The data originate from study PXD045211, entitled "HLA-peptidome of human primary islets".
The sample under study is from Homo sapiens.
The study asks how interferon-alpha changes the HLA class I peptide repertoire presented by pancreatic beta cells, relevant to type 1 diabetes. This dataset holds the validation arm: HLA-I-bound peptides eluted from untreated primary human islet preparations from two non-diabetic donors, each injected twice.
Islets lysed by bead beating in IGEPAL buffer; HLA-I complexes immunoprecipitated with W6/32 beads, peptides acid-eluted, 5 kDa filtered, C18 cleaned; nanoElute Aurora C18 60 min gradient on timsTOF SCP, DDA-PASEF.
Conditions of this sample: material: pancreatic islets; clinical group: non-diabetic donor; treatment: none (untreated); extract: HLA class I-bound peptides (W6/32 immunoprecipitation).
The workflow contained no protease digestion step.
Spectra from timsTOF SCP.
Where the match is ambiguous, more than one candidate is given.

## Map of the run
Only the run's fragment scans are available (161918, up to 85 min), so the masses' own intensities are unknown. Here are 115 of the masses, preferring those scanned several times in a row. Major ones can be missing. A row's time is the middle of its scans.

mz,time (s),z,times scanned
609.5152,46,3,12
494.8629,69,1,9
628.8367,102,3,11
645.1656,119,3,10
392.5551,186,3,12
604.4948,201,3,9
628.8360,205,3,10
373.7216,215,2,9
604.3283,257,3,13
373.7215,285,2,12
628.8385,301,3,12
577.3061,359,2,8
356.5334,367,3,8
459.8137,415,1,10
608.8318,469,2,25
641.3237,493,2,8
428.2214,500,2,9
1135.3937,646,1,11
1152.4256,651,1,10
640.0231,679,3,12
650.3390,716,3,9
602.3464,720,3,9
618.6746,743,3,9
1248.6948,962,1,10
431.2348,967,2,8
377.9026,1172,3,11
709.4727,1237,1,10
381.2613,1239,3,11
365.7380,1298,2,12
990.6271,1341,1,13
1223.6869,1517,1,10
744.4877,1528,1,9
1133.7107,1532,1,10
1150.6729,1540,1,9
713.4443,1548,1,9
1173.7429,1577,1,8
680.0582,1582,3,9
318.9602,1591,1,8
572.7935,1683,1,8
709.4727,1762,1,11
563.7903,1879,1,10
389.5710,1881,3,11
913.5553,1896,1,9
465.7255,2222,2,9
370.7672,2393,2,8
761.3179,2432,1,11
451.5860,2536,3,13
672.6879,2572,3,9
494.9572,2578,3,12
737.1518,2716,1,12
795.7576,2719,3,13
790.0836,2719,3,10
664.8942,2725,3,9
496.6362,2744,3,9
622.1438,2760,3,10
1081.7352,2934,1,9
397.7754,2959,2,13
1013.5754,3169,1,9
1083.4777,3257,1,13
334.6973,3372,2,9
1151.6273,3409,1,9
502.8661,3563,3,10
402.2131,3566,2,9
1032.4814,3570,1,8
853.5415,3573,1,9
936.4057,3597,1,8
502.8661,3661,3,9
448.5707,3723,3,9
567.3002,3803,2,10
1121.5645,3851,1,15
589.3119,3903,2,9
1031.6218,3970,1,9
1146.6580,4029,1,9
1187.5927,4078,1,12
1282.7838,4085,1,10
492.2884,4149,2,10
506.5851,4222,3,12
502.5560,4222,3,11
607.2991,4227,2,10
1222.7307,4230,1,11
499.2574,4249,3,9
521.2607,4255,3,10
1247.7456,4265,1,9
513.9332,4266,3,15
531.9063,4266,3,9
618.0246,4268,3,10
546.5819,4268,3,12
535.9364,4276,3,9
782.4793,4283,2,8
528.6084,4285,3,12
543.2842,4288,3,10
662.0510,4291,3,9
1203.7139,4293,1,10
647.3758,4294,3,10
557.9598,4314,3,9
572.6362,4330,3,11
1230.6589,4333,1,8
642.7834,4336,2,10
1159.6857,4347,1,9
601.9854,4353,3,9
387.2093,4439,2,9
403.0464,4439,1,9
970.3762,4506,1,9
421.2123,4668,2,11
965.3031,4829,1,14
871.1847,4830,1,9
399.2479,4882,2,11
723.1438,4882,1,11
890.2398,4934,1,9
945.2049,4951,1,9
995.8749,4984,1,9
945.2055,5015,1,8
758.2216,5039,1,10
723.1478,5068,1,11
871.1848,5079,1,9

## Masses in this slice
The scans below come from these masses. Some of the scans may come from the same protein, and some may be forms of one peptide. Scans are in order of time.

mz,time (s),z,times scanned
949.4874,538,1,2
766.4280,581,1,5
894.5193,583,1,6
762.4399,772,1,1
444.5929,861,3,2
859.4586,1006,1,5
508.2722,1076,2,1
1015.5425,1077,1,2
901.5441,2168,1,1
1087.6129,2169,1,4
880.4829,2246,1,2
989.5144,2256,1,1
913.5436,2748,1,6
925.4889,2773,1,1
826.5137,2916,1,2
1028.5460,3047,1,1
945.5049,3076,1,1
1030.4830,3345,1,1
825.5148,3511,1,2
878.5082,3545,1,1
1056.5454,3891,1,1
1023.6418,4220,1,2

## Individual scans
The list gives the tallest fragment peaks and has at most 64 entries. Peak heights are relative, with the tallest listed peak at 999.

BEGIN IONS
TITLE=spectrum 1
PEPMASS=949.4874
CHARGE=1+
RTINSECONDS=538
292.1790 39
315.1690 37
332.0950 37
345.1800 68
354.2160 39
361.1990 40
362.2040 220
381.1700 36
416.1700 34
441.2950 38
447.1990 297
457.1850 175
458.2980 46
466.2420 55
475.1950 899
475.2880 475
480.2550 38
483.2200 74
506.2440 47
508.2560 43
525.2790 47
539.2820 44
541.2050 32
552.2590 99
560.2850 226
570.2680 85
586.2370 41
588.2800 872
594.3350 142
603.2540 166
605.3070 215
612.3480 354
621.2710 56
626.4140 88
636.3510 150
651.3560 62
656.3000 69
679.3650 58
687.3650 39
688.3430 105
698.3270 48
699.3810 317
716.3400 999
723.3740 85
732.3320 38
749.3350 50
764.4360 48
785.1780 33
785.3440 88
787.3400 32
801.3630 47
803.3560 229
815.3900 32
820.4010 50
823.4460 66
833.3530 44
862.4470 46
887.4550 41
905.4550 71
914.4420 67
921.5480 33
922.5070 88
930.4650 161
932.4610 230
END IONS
Fragment ions: 362.2040 = y3, 475.2880 = y4, 612.3480 = y5, 699.3810 = y6, 862.4470 = y7, 475.1950 = b4, 588.2800 = b5, 716.3400 = b6, 594.3350 = y5-H2O, 457.1850 = b4-H2O, 570.2680 = b5-H2O, 698.3270 = b6-H2O, 447.1990 = a4, 560.2850 = a5, 688.3430 = a6, 466.2420 = internal SHIQ
Possible peptides:
1) SYSHIQSK | 0.99

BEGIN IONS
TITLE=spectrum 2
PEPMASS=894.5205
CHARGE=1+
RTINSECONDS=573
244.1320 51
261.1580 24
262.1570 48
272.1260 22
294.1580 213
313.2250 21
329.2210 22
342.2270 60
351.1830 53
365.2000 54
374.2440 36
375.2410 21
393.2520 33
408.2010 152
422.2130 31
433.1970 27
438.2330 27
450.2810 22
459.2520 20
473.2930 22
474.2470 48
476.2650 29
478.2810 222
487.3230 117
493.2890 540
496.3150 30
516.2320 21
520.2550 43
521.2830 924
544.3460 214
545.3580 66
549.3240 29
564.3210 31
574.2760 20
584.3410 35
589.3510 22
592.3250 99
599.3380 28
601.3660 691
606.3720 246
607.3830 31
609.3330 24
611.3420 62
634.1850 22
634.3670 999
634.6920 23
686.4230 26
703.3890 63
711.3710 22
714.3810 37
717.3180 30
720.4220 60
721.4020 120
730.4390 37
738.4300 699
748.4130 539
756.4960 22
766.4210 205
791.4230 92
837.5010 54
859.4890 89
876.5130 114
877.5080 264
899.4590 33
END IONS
Fragment ions: 261.1580 = y2, 374.2440 = y3, 487.3230 = y4, 544.3460 = y5, 601.3660 = y6, 738.4300 = y7, 837.5010 = y8, 294.1580 = b3, 351.1830 = b4, 408.2010 = b5, 521.2830 = b6, 634.3670 = b7, 748.4130 = b8, 584.3410 = y6-NH3, 721.4020 = y7-NH3, 493.2890 = a6, 606.3720 = a7, 720.4220 = a8, 876.5130 = parent-H2O, 877.5080 = parent-NH3, 365.2000 = internal HGGL, 545.3580 = y5 isotope, 607.3830 = a7 isotope
Possible peptides:
1) GVHGGLINK | 0.50
2) GVHGGILNK | 0.50
The I/L forms fit the peaks equally well.

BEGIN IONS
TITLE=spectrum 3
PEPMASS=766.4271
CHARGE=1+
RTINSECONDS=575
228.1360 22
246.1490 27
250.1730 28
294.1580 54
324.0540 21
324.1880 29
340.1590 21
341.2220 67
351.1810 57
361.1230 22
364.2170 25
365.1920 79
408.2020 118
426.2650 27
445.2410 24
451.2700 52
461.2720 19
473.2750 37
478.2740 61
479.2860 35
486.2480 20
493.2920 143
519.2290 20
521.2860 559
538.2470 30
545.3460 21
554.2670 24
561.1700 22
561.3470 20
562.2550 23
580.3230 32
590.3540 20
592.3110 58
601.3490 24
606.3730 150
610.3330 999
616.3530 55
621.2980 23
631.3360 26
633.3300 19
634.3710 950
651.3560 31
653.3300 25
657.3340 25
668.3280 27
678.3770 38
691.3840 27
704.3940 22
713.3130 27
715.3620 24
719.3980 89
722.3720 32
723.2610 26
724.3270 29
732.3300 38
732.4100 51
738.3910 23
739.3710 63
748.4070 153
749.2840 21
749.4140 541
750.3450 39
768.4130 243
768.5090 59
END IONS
Fragment ions: 246.1490 = y2, 473.2750 = y5, 610.3330 = y6, 294.1580 = b3, 351.1810 = b4, 408.2020 = b5, 521.2860 = b6, 634.3710 = b7, 228.1360 = y2-H2O, 341.2220 = y3-H2O, 493.2920 = a6, 606.3730 = a7, 365.1920 = internal HGGL
Possible peptides:
1) GVHGGLIN | 0.50
2) GVHGGILN | 0.50
The I/L forms fit the peaks equally well.

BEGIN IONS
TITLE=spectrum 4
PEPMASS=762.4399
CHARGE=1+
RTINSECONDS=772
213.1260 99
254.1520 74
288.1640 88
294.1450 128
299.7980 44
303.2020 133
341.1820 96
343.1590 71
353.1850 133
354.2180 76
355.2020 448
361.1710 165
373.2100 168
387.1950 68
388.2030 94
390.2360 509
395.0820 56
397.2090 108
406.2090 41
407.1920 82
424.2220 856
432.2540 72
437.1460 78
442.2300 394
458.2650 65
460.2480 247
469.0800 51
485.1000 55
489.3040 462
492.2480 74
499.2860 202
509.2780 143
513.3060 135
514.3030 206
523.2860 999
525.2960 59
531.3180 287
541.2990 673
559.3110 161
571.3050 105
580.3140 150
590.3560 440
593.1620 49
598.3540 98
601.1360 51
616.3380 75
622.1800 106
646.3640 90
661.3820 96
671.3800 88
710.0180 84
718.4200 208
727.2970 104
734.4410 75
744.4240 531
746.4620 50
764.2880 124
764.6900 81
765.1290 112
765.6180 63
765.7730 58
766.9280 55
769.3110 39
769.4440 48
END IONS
Fragment ions: 303.2020 = y3, 390.2360 = y4, 489.3040 = y5, 590.3560 = y6, 661.3820 = y7, 373.2100 = b4, 460.2480 = b5, 559.3110 = b6, 616.3380 = b7, 355.2020 = b4-H2O, 442.2300 = b5-H2O, 541.2990 = b6-H2O, 432.2540 = a5, 531.3180 = a6, 744.4240 = parent-H2O
Possible peptides:
1) TATVSVGK | 0.98

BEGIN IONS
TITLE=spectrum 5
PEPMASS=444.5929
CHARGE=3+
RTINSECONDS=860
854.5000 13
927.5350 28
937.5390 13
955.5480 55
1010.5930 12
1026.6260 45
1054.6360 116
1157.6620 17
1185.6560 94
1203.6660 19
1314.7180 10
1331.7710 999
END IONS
Fragment ions: 854.5000 = b7, 955.5480 = b8, 1054.6360 = b9, 1185.6560 = b10, 1157.6620 = y10-H2O, 937.5390 = b8-H2O, 1026.6260 = a9, 1331.7710 = parent
Possible peptides:
1) RIRNISNTVMK | 0.90

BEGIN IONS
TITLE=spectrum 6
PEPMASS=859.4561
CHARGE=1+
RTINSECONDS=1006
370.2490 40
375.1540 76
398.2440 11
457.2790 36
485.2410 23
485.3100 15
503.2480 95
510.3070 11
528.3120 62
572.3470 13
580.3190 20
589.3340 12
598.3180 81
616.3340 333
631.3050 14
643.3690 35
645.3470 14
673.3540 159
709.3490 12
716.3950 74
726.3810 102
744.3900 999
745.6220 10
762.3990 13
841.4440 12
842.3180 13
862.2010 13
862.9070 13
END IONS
Fragment ions: 485.3100 = y5, 572.3470 = y6, 375.1540 = b4, 503.2480 = b5, 616.3340 = b6, 673.3540 = b7, 744.3900 = b8, 485.2410 = b5-H2O, 598.3180 = b6-H2O, 726.3810 = b8-H2O, 716.3950 = a8, 841.4440 = parent-H2O, 370.2490 = internal KLGA
Possible peptides:
1) SEASKLGAP | 0.99

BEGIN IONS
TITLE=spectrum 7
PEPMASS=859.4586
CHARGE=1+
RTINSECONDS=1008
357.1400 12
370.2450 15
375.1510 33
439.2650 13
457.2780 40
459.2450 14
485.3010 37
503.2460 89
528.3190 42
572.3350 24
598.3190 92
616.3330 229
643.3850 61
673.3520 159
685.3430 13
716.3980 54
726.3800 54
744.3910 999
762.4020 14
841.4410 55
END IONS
Same precursor as scan 6 and at about the same time. Recurring here: scan 6's b4, b5, b6, b7, b8, y5 and y6.
Fragment ions: 485.3010 = y5, 572.3350 = y6, 643.3850 = y7, 375.1510 = b4, 503.2460 = b5, 616.3330 = b6, 673.3520 = b7, 744.3910 = b8, 357.1400 = b4-H2O, 598.3190 = b6-H2O, 726.3800 = b8-H2O, 716.3980 = a8, 841.4410 = parent-H2O, 370.2450 = internal KLGA
Possible peptides:
1) SEASKLGAP | 0.99

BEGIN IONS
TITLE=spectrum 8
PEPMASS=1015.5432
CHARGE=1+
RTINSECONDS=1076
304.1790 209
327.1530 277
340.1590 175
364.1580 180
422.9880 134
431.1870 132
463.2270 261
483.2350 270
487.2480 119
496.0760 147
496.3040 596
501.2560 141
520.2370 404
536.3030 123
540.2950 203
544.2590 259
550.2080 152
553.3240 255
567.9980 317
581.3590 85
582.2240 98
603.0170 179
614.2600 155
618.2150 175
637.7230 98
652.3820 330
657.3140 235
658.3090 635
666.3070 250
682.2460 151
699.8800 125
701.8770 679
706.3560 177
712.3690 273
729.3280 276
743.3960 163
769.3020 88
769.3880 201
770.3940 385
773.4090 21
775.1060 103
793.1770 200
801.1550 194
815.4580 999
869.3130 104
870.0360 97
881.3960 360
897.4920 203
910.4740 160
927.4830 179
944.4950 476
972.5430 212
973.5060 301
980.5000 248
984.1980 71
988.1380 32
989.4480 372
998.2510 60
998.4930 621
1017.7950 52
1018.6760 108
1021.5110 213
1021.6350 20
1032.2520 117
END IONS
Fragment ions: 496.3040 = y4, 553.3240 = y5, 652.3820 = y6, 815.4580 = y7, 944.4950 = y8, 364.1580 = b3, 463.2270 = b4, 520.2370 = b5, 657.3140 = b6, 770.3940 = b7, 536.3030 = y5-NH3, 927.4830 = y8-NH3, 998.4930 = parent-NH3
Possible peptides:
1) AEYVGHLRA | 0.99

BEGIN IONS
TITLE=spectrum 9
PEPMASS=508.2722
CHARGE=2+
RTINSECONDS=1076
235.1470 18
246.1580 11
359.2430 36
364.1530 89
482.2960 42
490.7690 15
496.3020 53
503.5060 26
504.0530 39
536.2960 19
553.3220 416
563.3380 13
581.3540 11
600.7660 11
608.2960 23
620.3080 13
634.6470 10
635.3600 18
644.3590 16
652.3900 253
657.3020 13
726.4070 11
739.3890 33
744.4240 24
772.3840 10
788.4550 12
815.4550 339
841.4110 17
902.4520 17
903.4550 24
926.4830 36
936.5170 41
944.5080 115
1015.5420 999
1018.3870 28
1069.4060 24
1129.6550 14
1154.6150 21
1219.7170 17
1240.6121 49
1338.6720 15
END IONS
Same neutral mass as scan 8, at another charge and at about the same time. Recurring here: scan 8's b3, b6, y4, y5, y6, y7 and y8.
Fragment ions: 246.1580 = y2, 359.2430 = y3, 496.3020 = y4, 553.3220 = y5, 652.3900 = y6, 815.4550 = y7, 944.5080 = y8, 364.1530 = b3, 657.3020 = b6, 926.4830 = b8, 536.2960 = y5-NH3, 635.3600 = y6-NH3, 1015.5420 = parent
Possible peptides:
1) AEYVGHLRA | 0.99

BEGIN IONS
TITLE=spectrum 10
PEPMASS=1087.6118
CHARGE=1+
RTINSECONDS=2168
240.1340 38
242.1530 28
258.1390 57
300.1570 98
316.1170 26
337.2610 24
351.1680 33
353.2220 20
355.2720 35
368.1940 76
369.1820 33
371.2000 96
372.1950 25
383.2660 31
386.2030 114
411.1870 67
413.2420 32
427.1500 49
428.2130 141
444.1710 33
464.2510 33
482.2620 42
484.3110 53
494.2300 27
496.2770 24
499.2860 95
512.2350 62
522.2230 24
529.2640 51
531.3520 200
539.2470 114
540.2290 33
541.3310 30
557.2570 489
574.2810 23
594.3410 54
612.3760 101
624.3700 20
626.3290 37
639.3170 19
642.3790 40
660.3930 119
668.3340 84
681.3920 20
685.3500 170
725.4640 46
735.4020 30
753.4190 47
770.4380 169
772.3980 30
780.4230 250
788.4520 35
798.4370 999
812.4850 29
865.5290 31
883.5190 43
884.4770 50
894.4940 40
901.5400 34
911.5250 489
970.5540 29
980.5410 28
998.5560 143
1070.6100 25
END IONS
Fragment ions: 531.3520 = y5, 660.3930 = y6, 788.4520 = y7, 901.5400 = y8, 300.1570 = b3, 428.2130 = b4, 557.2570 = b5, 685.3500 = b6, 798.4370 = b7, 911.5250 = b8, 998.5560 = b9, 642.3790 = y6-H2O, 770.4380 = y7-H2O, 883.5190 = y8-H2O, 539.2470 = b5-H2O, 540.2290 = b5-NH3, 668.3340 = b6-NH3, 780.4230 = b7-H2O, 894.4940 = b8-NH3, 980.5410 = b9-H2O, 529.2640 = a5, 970.5540 = a9, 242.1530 = internal IQ, 355.2720 = internal KLL, 368.1940 = internal QEK-H2O, 386.2030 = internal QEK, 484.3110 = internal EKLL, 499.2860 = internal IQEK
Possible peptides:
1) GEIQEKLLSA | 0.99

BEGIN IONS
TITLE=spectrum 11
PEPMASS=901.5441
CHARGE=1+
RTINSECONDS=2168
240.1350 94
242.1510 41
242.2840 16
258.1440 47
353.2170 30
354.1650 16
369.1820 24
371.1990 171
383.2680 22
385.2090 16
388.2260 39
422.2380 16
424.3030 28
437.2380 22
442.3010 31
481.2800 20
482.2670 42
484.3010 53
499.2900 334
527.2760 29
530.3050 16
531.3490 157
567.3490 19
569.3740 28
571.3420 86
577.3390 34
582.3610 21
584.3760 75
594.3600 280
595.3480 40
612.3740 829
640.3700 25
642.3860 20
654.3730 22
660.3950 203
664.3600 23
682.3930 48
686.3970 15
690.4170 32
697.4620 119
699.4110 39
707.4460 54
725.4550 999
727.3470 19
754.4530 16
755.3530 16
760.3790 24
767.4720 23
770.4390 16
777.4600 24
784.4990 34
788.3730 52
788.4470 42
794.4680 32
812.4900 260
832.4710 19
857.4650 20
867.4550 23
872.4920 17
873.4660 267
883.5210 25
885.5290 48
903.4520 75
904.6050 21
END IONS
Against scan 10, the neutral mass is about 186.07 Da lighter. Shared peaks include scan 10's y5, y6 and y7. Shifted by that mass: scan 10's b4 to 242.1510 (b2 here), b6 to 499.2900 (b4 here), b7 to 612.3740 (b5 here), b8 to 725.4550 (b6 here), b9 to 812.4900 (b7 here).
Fragment ions: 531.3490 = y5, 660.3950 = y6, 788.4470 = y7, 242.1510 = b2, 499.2900 = b4, 612.3740 = b5, 725.4550 = b6, 812.4900 = b7, 642.3860 = y6-H2O, 770.4390 = y7-H2O, 481.2800 = b4-H2O, 482.2670 = b4-NH3, 594.3600 = b5-H2O, 595.3480 = b5-NH3, 707.4460 = b6-H2O, 584.3760 = a5, 697.4620 = a6, 784.4990 = a7, 883.5210 = parent-H2O, 240.1350 = internal EK-H2O, 258.1440 = internal EK, 442.3010 = internal KLLS
Possible peptides:
1) IQEKLLSA | 0.98

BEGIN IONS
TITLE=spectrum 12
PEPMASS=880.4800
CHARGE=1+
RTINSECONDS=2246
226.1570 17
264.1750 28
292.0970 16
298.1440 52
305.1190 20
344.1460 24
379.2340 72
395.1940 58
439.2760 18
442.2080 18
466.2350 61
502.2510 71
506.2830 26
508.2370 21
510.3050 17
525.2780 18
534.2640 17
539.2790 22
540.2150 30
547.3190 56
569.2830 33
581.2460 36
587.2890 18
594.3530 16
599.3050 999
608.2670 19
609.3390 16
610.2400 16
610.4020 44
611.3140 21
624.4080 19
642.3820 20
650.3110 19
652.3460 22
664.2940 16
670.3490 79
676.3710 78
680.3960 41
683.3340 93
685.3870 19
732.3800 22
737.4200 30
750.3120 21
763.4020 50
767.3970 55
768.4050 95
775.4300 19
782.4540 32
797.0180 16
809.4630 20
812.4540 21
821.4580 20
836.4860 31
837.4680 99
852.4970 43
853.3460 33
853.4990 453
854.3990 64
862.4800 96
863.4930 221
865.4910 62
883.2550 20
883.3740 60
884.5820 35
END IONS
Fragment ions: 502.2510 = y5, 599.3050 = y6, 670.3490 = y7, 767.3970 = y8, 379.2340 = b4, 547.3190 = b6, 676.3710 = b7, 763.4020 = b8, 862.4800 = parent-H2O, 298.1440 = internal PAE, 395.1940 = internal PPAE
Possible peptides:
1) LPAPPAESV | 0.99

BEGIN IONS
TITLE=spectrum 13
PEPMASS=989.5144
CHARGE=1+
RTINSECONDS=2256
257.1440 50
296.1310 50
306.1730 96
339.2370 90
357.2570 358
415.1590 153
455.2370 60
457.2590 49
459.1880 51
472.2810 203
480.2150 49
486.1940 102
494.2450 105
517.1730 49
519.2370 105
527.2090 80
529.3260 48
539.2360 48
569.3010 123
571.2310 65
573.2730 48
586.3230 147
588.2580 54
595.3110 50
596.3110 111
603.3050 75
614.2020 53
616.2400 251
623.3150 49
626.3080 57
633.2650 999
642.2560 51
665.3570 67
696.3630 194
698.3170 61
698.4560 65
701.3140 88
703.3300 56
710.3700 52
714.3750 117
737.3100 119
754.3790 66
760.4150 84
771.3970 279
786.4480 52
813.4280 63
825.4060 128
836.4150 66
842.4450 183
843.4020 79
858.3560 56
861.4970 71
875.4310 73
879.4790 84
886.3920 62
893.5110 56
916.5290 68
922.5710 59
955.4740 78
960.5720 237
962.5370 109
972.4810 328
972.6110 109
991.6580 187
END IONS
Fragment ions: 357.2570 = y3, 472.2810 = y4, 586.3230 = y5, 714.3750 = y6, 771.3970 = y7, 842.4450 = y8, 633.2650 = b6, 843.4020 = b8, 339.2370 = y3-H2O, 569.3010 = y5-NH3, 696.3630 = y6-H2O, 754.3790 = y7-NH3, 616.2400 = b6-NH3, 825.4060 = b8-H2O, 972.4810 = parent-NH3, 415.1590 = internal GQND
Possible peptides:
1) FAGQNDPLK | 0.99

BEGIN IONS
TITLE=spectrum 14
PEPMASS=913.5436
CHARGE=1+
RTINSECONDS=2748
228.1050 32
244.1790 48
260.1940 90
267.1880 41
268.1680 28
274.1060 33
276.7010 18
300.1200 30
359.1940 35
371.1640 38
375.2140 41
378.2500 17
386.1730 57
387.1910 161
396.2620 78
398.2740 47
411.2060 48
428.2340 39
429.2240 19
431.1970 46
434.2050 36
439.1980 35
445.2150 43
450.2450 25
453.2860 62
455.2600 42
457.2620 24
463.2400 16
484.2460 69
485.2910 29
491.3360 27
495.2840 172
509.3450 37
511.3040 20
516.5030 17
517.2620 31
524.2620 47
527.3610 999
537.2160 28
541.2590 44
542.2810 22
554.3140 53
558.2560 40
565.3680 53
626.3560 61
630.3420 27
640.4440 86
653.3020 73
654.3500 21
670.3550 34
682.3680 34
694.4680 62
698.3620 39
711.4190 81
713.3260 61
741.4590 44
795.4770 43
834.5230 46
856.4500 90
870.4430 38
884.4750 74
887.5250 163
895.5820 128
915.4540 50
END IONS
Fragment ions: 260.1940 = y2, 527.3610 = y5, 640.4440 = y6, 274.1060 = b3, 387.1910 = b4, 484.2460 = b5, 541.2590 = b6, 654.3500 = b7, 359.1940 = a4, 626.3560 = a7, 268.1680 = internal IPG, 396.2620 = internal PGLK
Possible peptides:
1) SDAIPGLKI | 0.98

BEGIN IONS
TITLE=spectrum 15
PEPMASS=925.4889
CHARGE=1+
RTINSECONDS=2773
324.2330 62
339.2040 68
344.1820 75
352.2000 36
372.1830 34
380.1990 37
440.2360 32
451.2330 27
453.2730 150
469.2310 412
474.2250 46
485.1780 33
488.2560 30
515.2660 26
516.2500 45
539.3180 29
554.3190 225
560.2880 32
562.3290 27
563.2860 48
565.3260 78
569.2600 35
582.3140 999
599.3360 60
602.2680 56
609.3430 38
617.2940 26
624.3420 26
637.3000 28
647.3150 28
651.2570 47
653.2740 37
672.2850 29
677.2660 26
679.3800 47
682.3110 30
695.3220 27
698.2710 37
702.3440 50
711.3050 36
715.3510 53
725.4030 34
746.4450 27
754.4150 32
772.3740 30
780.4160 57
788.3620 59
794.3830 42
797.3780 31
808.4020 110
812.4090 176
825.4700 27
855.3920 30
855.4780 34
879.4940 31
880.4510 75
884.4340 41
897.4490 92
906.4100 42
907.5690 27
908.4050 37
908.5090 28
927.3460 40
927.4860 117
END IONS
Fragment ions: 344.1820 = y3, 602.2680 = y5, 715.3510 = y6, 812.4090 = y7, 324.2330 = b3, 453.2730 = b4, 582.3140 = b5, 679.3800 = b6, 808.4020 = b7, 794.3830 = y7-H2O, 554.3190 = a5, 780.4160 = a7, 372.1830 = internal LEE, 469.2310 = internal PLEE, 695.3220 = internal PLEEPE
Possible peptides:
1) IPLEEPEV | 0.99

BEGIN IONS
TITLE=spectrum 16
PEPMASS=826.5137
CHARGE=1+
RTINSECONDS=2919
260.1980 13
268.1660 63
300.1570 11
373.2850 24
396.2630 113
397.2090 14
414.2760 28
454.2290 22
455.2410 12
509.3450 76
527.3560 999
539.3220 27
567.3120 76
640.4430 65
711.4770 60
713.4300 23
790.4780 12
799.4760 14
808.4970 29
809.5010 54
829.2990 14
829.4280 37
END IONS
Relative to scan 14, this peptide measures about 87.03 Da lighter. The peaks in common include scan 14's y2, y5 and y6. Shifted by that mass: that scan's b4 to 300.1570 (b3 here), b5 to 397.2090 (b4 here), b6 to 454.2290 (b5 here), b7 to 567.3120 (b6 here).
Fragment ions: 260.1980 = y2, 373.2850 = y3, 527.3560 = y5, 640.4430 = y6, 711.4770 = y7, 300.1570 = b3, 397.2090 = b4, 454.2290 = b5, 567.3120 = b6, 539.3220 = a6, 808.4970 = parent-H2O, 268.1660 = internal IPG, 396.2630 = internal PGLK
Possible peptides:
1) DAIPGLKI | 0.99

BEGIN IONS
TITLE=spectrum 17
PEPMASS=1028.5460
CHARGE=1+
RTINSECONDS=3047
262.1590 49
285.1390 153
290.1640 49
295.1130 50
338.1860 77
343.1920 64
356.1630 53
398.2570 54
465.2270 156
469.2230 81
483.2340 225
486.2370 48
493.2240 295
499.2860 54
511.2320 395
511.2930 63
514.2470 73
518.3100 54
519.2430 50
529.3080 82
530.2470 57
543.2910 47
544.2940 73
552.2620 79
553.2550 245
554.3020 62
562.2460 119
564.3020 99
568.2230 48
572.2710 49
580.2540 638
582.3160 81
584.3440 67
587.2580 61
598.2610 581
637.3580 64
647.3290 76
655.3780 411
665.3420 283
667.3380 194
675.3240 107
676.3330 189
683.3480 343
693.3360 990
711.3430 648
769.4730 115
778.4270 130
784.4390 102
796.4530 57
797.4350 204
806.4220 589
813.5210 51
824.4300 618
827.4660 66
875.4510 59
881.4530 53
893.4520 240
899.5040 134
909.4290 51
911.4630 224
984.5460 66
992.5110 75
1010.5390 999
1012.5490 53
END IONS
Fragment ions: 518.3100 = y5, 655.3780 = y6, 899.5040 = y8, 511.2320 = b4, 598.2610 = b5, 711.3430 = b6, 824.4300 = b7, 911.4630 = b8, 637.3580 = y6-H2O, 784.4390 = y7-H2O, 493.2240 = b4-H2O, 580.2540 = b5-H2O, 693.3360 = b6-H2O, 806.4220 = b7-H2O, 893.4520 = b8-H2O, 483.2340 = a4, 683.3480 = a6, 1010.5390 = parent-H2O, 285.1390 = internal FH, 338.1860 = internal HSI, 469.2230 = internal PFHS
Possible peptides:
1) EPFHSILSV | 0.99

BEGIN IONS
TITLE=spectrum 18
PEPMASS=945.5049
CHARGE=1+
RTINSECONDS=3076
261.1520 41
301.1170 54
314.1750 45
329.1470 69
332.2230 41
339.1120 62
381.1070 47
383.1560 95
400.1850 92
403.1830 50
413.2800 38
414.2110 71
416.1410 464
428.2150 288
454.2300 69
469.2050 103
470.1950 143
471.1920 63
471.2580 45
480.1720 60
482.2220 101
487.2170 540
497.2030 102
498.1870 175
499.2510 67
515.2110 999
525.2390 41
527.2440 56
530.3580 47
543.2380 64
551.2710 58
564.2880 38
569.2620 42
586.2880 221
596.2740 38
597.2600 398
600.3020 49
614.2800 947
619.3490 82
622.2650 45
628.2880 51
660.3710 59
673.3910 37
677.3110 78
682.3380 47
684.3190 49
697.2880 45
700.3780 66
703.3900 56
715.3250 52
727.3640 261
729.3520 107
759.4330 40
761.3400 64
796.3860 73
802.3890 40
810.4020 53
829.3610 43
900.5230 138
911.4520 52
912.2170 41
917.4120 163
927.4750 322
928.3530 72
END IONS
Fragment ions: 332.2230 = y3, 530.3580 = y5, 759.4330 = y7, 301.1170 = b3, 416.1410 = b4, 515.2110 = b5, 614.2800 = b6, 727.3640 = b7, 413.2800 = y4-H2O, 497.2030 = b5-H2O, 498.1870 = b5-NH3, 596.2740 = b6-H2O, 597.2600 = b6-NH3, 810.4020 = b8-H2O, 487.2170 = a5, 586.2880 = a6, 927.4750 = parent-H2O, 314.1750 = internal DVV, 329.1470 = internal NDV, 400.1850 = internal ANDV, 428.2150 = internal NDVV
Possible peptides:
1) DANDVVITV | 0.99

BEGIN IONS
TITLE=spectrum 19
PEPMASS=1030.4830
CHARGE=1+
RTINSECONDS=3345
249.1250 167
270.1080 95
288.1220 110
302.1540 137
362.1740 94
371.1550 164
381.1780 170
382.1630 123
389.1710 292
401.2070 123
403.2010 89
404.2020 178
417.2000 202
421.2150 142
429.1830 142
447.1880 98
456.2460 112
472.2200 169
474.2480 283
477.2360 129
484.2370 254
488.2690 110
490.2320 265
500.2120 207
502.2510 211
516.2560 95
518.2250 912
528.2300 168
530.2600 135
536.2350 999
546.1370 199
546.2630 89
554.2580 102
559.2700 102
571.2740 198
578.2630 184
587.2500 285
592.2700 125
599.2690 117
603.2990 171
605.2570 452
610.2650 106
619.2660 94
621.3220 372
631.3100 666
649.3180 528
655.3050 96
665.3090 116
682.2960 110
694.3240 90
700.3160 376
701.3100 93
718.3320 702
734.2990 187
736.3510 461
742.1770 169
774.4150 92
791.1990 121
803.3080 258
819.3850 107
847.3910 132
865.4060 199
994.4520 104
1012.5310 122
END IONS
Fragment ions: 382.1630 = y3, 610.2650 = y5, 249.1250 = b2, 421.2150 = b4, 536.2350 = b5, 649.3180 = b6, 736.3510 = b7, 865.4060 = b8, 477.2360 = y4-H2O, 592.2700 = y5-H2O, 403.2010 = b4-H2O, 518.2250 = b5-H2O, 631.3100 = b6-H2O, 718.3320 = b7-H2O, 847.3910 = b8-H2O, 621.3220 = a6, 270.1080 = internal ATD-H2O, 288.1220 = internal ATD, 389.1710 = internal TATD, 401.2070 = internal ATDL, 417.2000 = internal TDLS
Possible peptides:
1) FTATDLSEF | 0.99

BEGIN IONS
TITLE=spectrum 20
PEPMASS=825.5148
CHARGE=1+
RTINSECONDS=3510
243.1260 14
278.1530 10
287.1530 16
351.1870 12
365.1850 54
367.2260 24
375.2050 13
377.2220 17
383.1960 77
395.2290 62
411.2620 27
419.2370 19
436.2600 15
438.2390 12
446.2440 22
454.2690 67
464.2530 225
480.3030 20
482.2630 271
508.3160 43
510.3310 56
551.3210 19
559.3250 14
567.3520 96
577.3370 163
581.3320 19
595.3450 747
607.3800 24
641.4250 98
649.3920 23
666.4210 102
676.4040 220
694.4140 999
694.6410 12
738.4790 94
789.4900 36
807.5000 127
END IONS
Fragment ions: 641.4250 = y6, 738.4790 = y7, 383.1960 = b4, 482.2630 = b5, 595.3450 = b6, 694.4140 = b7, 365.1850 = b4-H2O, 464.2530 = b5-H2O, 577.3370 = b6-H2O, 676.4040 = b7-H2O, 454.2690 = a5, 567.3520 = a6, 666.4210 = a7, 807.5000 = parent-H2O, 395.2290 = internal PPTV, 411.2620 = internal PTVL, 508.3160 = internal PPTVL, 510.3310 = internal PTVLV, 607.3800 = internal PPTVLV
Possible peptides:
1) SPPTVLVI | 0.90
2) SLPPSIVL | 0.10
The fragments do not clearly separate these candidates.

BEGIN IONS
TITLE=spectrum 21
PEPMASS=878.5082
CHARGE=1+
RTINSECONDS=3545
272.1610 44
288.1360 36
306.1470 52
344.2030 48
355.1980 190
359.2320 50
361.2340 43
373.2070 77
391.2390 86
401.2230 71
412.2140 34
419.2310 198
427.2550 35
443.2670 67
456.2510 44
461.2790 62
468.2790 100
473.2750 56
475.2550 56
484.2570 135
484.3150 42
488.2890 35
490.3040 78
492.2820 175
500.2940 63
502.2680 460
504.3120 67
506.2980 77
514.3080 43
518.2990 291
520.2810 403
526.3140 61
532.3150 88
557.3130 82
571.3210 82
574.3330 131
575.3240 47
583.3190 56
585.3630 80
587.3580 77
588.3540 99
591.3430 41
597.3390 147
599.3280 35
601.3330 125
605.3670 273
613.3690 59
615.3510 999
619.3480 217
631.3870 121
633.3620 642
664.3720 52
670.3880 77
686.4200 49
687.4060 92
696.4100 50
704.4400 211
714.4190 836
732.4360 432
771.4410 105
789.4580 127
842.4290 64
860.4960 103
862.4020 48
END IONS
Fragment ions: 359.2320 = y4, 506.2980 = y5, 664.3720 = y7, 272.1610 = b3, 373.2070 = b4, 520.2810 = b5, 633.3620 = b6, 732.4360 = b7, 789.4580 = b8, 355.1980 = b4-H2O, 502.2680 = b5-H2O, 615.3510 = b6-H2O, 714.4190 = b7-H2O, 771.4410 = b8-H2O, 492.2820 = a5, 605.3670 = a6, 704.4400 = a7, 860.4960 = parent-H2O, 288.1360 = internal GTF-H2O, 306.1470 = internal GTF, 419.2310 = internal LGTF, 461.2790 = internal TFLV
Possible peptides:
1) TLGTFLVGA | 0.99

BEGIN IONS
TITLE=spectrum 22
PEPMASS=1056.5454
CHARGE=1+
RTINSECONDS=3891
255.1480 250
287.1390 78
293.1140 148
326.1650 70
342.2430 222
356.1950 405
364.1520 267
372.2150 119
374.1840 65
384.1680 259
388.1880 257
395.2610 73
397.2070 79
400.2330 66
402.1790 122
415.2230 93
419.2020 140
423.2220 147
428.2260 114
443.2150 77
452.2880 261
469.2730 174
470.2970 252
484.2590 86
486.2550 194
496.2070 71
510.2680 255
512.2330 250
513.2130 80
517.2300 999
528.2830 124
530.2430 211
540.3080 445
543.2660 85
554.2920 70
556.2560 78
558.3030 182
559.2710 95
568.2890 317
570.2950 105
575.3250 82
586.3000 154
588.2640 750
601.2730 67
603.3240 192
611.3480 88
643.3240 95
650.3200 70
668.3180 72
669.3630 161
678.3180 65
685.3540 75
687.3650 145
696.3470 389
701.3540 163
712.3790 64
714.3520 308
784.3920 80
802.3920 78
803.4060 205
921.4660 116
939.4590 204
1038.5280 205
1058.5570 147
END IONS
Fragment ions: 255.1480 = y2, 356.1950 = y3, 469.2730 = y4, 540.3080 = y5, 669.3630 = y6, 388.1880 = b3, 517.2300 = b4, 588.2640 = b5, 701.3540 = b6, 802.3920 = b7, 939.4590 = b8, 784.3920 = b7-H2O, 921.4660 = b8-H2O, 1038.5280 = parent-H2O, 364.1520 = internal YEA, 415.2230 = internal EALT
Possible peptides:
1) (pyro)-QLYEALTHV | 0.99

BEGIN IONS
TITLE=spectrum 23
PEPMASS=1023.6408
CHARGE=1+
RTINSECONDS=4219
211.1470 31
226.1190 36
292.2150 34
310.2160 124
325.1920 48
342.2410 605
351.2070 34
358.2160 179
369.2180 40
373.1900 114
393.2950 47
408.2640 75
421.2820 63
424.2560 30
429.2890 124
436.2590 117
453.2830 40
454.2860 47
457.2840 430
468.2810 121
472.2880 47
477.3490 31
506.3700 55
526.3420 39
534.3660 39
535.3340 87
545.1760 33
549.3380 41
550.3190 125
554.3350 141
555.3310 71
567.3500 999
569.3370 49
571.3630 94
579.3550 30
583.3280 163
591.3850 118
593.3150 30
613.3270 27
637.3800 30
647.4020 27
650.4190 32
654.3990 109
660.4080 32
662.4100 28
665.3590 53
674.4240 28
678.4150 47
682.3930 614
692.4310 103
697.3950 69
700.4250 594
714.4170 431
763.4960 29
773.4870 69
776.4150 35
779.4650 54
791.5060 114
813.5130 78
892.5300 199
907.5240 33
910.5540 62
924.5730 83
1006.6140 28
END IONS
Fragment ions: 342.2410 = y3, 567.3500 = y5, 714.4170 = y6, 924.5730 = y8, 310.2160 = b3, 457.2840 = b4, 554.3350 = b5, 682.3930 = b6, 779.4650 = b7, 892.5300 = b8, 453.2830 = y4-NH3, 550.3190 = y5-NH3, 697.3950 = y6-NH3, 907.5240 = y8-NH3, 665.3590 = b6-NH3, 429.2890 = a4, 526.3420 = a5, 654.3990 = a6, 1006.6140 = parent-NH3, 226.1190 = internal PQ, 358.2160 = internal PIF, 373.1900 = internal FPQ, 436.2590 = internal PQPL, 583.3280 = internal PIFPQ, 555.3310 = b5 isotope
Possible peptides:
1) VPIFPQPLI | 0.99
Likely interfering peptide: IPLPLGTVTI, 1+, precursor 1023.65. Ions: 211.1470 = b2, 421.2820 = b4, 534.3660 = b5, 591.3850 = b6, 692.4310 = b7, 700.4250 = y7, 791.5060 = b8, 813.5130 = y8, 910.5540 = y9

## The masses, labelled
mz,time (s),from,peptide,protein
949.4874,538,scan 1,SYSHIQSK,MAP4
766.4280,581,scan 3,GVHGGLIN (I or L uncertain),PFN1 (or a close relative)
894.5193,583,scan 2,GVHGGLINK (I or L uncertain),PFN1 (or a close relative)
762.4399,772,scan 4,TATVSVGK,EPPK1
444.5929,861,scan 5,RIRNISNTVMK,HSPA14
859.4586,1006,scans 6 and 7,SEASKLGAP,HEXIM1
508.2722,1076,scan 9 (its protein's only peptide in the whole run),AEYVGHLRA,HDAC6 (rests on one peptide)
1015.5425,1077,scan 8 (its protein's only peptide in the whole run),AEYVGHLRA,HDAC6 (rests on one peptide)
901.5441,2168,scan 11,IQEKLLSA,EPPK1
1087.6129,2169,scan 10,GEIQEKLLSA,EPPK1
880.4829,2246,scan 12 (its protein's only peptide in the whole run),LPAPPAESV,APBB1 (rests on one peptide)
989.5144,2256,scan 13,FAGQNDPLK,MAP4
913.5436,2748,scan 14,SDAIPGLKI,TBC1D15
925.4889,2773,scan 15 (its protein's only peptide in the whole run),IPLEEPEV,KDR (rests on one peptide)
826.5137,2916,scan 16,DAIPGLKI,TBC1D15
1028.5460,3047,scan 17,EPFHSILSV,NAXE
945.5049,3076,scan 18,DANDVVITV,HSPA14
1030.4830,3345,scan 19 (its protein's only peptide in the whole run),FTATDLSEF,ACAA2 (rests on one peptide)
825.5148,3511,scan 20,SPPTVLVI,NAXE
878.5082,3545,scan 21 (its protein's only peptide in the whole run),TLGTFLVGA,TMPRSS2 (rests on one peptide)
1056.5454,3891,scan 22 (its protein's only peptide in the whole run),(pyro)-QLYEALTHV,PDE5A (rests on one peptide)
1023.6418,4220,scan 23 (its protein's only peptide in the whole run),VPIFPQPLI,FASTK (rests on one peptide)

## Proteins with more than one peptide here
- Scans 1 and 13: 2 peptides of Microtubule-associated protein 4 (MAP4, P27816). These scans cover residues 165-173 and 1000-1007 of its 1152 residues.
- Scans 2 and 3: 2 peptides of Profilin-1 (PFN1, P07737). These scans cover residues 118-126 of its 140 residues. Each could also come from a close relative.
- Scans 4, 10 and 11: 3 peptides of Epiplakin (EPPK1, P58107). These scans cover residues 495-502 and 2294-2303 of its 5088 residues.
- Scans 5 and 18: 2 peptides of Heat shock 70 kDa protein 14 (HSPA14, Q0VDF9). These scans cover residues 56-66 and 135-143 of its 509 residues.
- Scans 14 and 16: 2 peptides of TBC1 domain family member 15 (TBC1D15, Q8TC07). These scans cover residues 281-289 of its 691 residues.
- Scans 17 and 20: 2 peptides of NAD(P)H-hydrate epimerase (NAXE, Q8NCW5). These scans cover residues 107-114 and 198-206 of its 288 residues.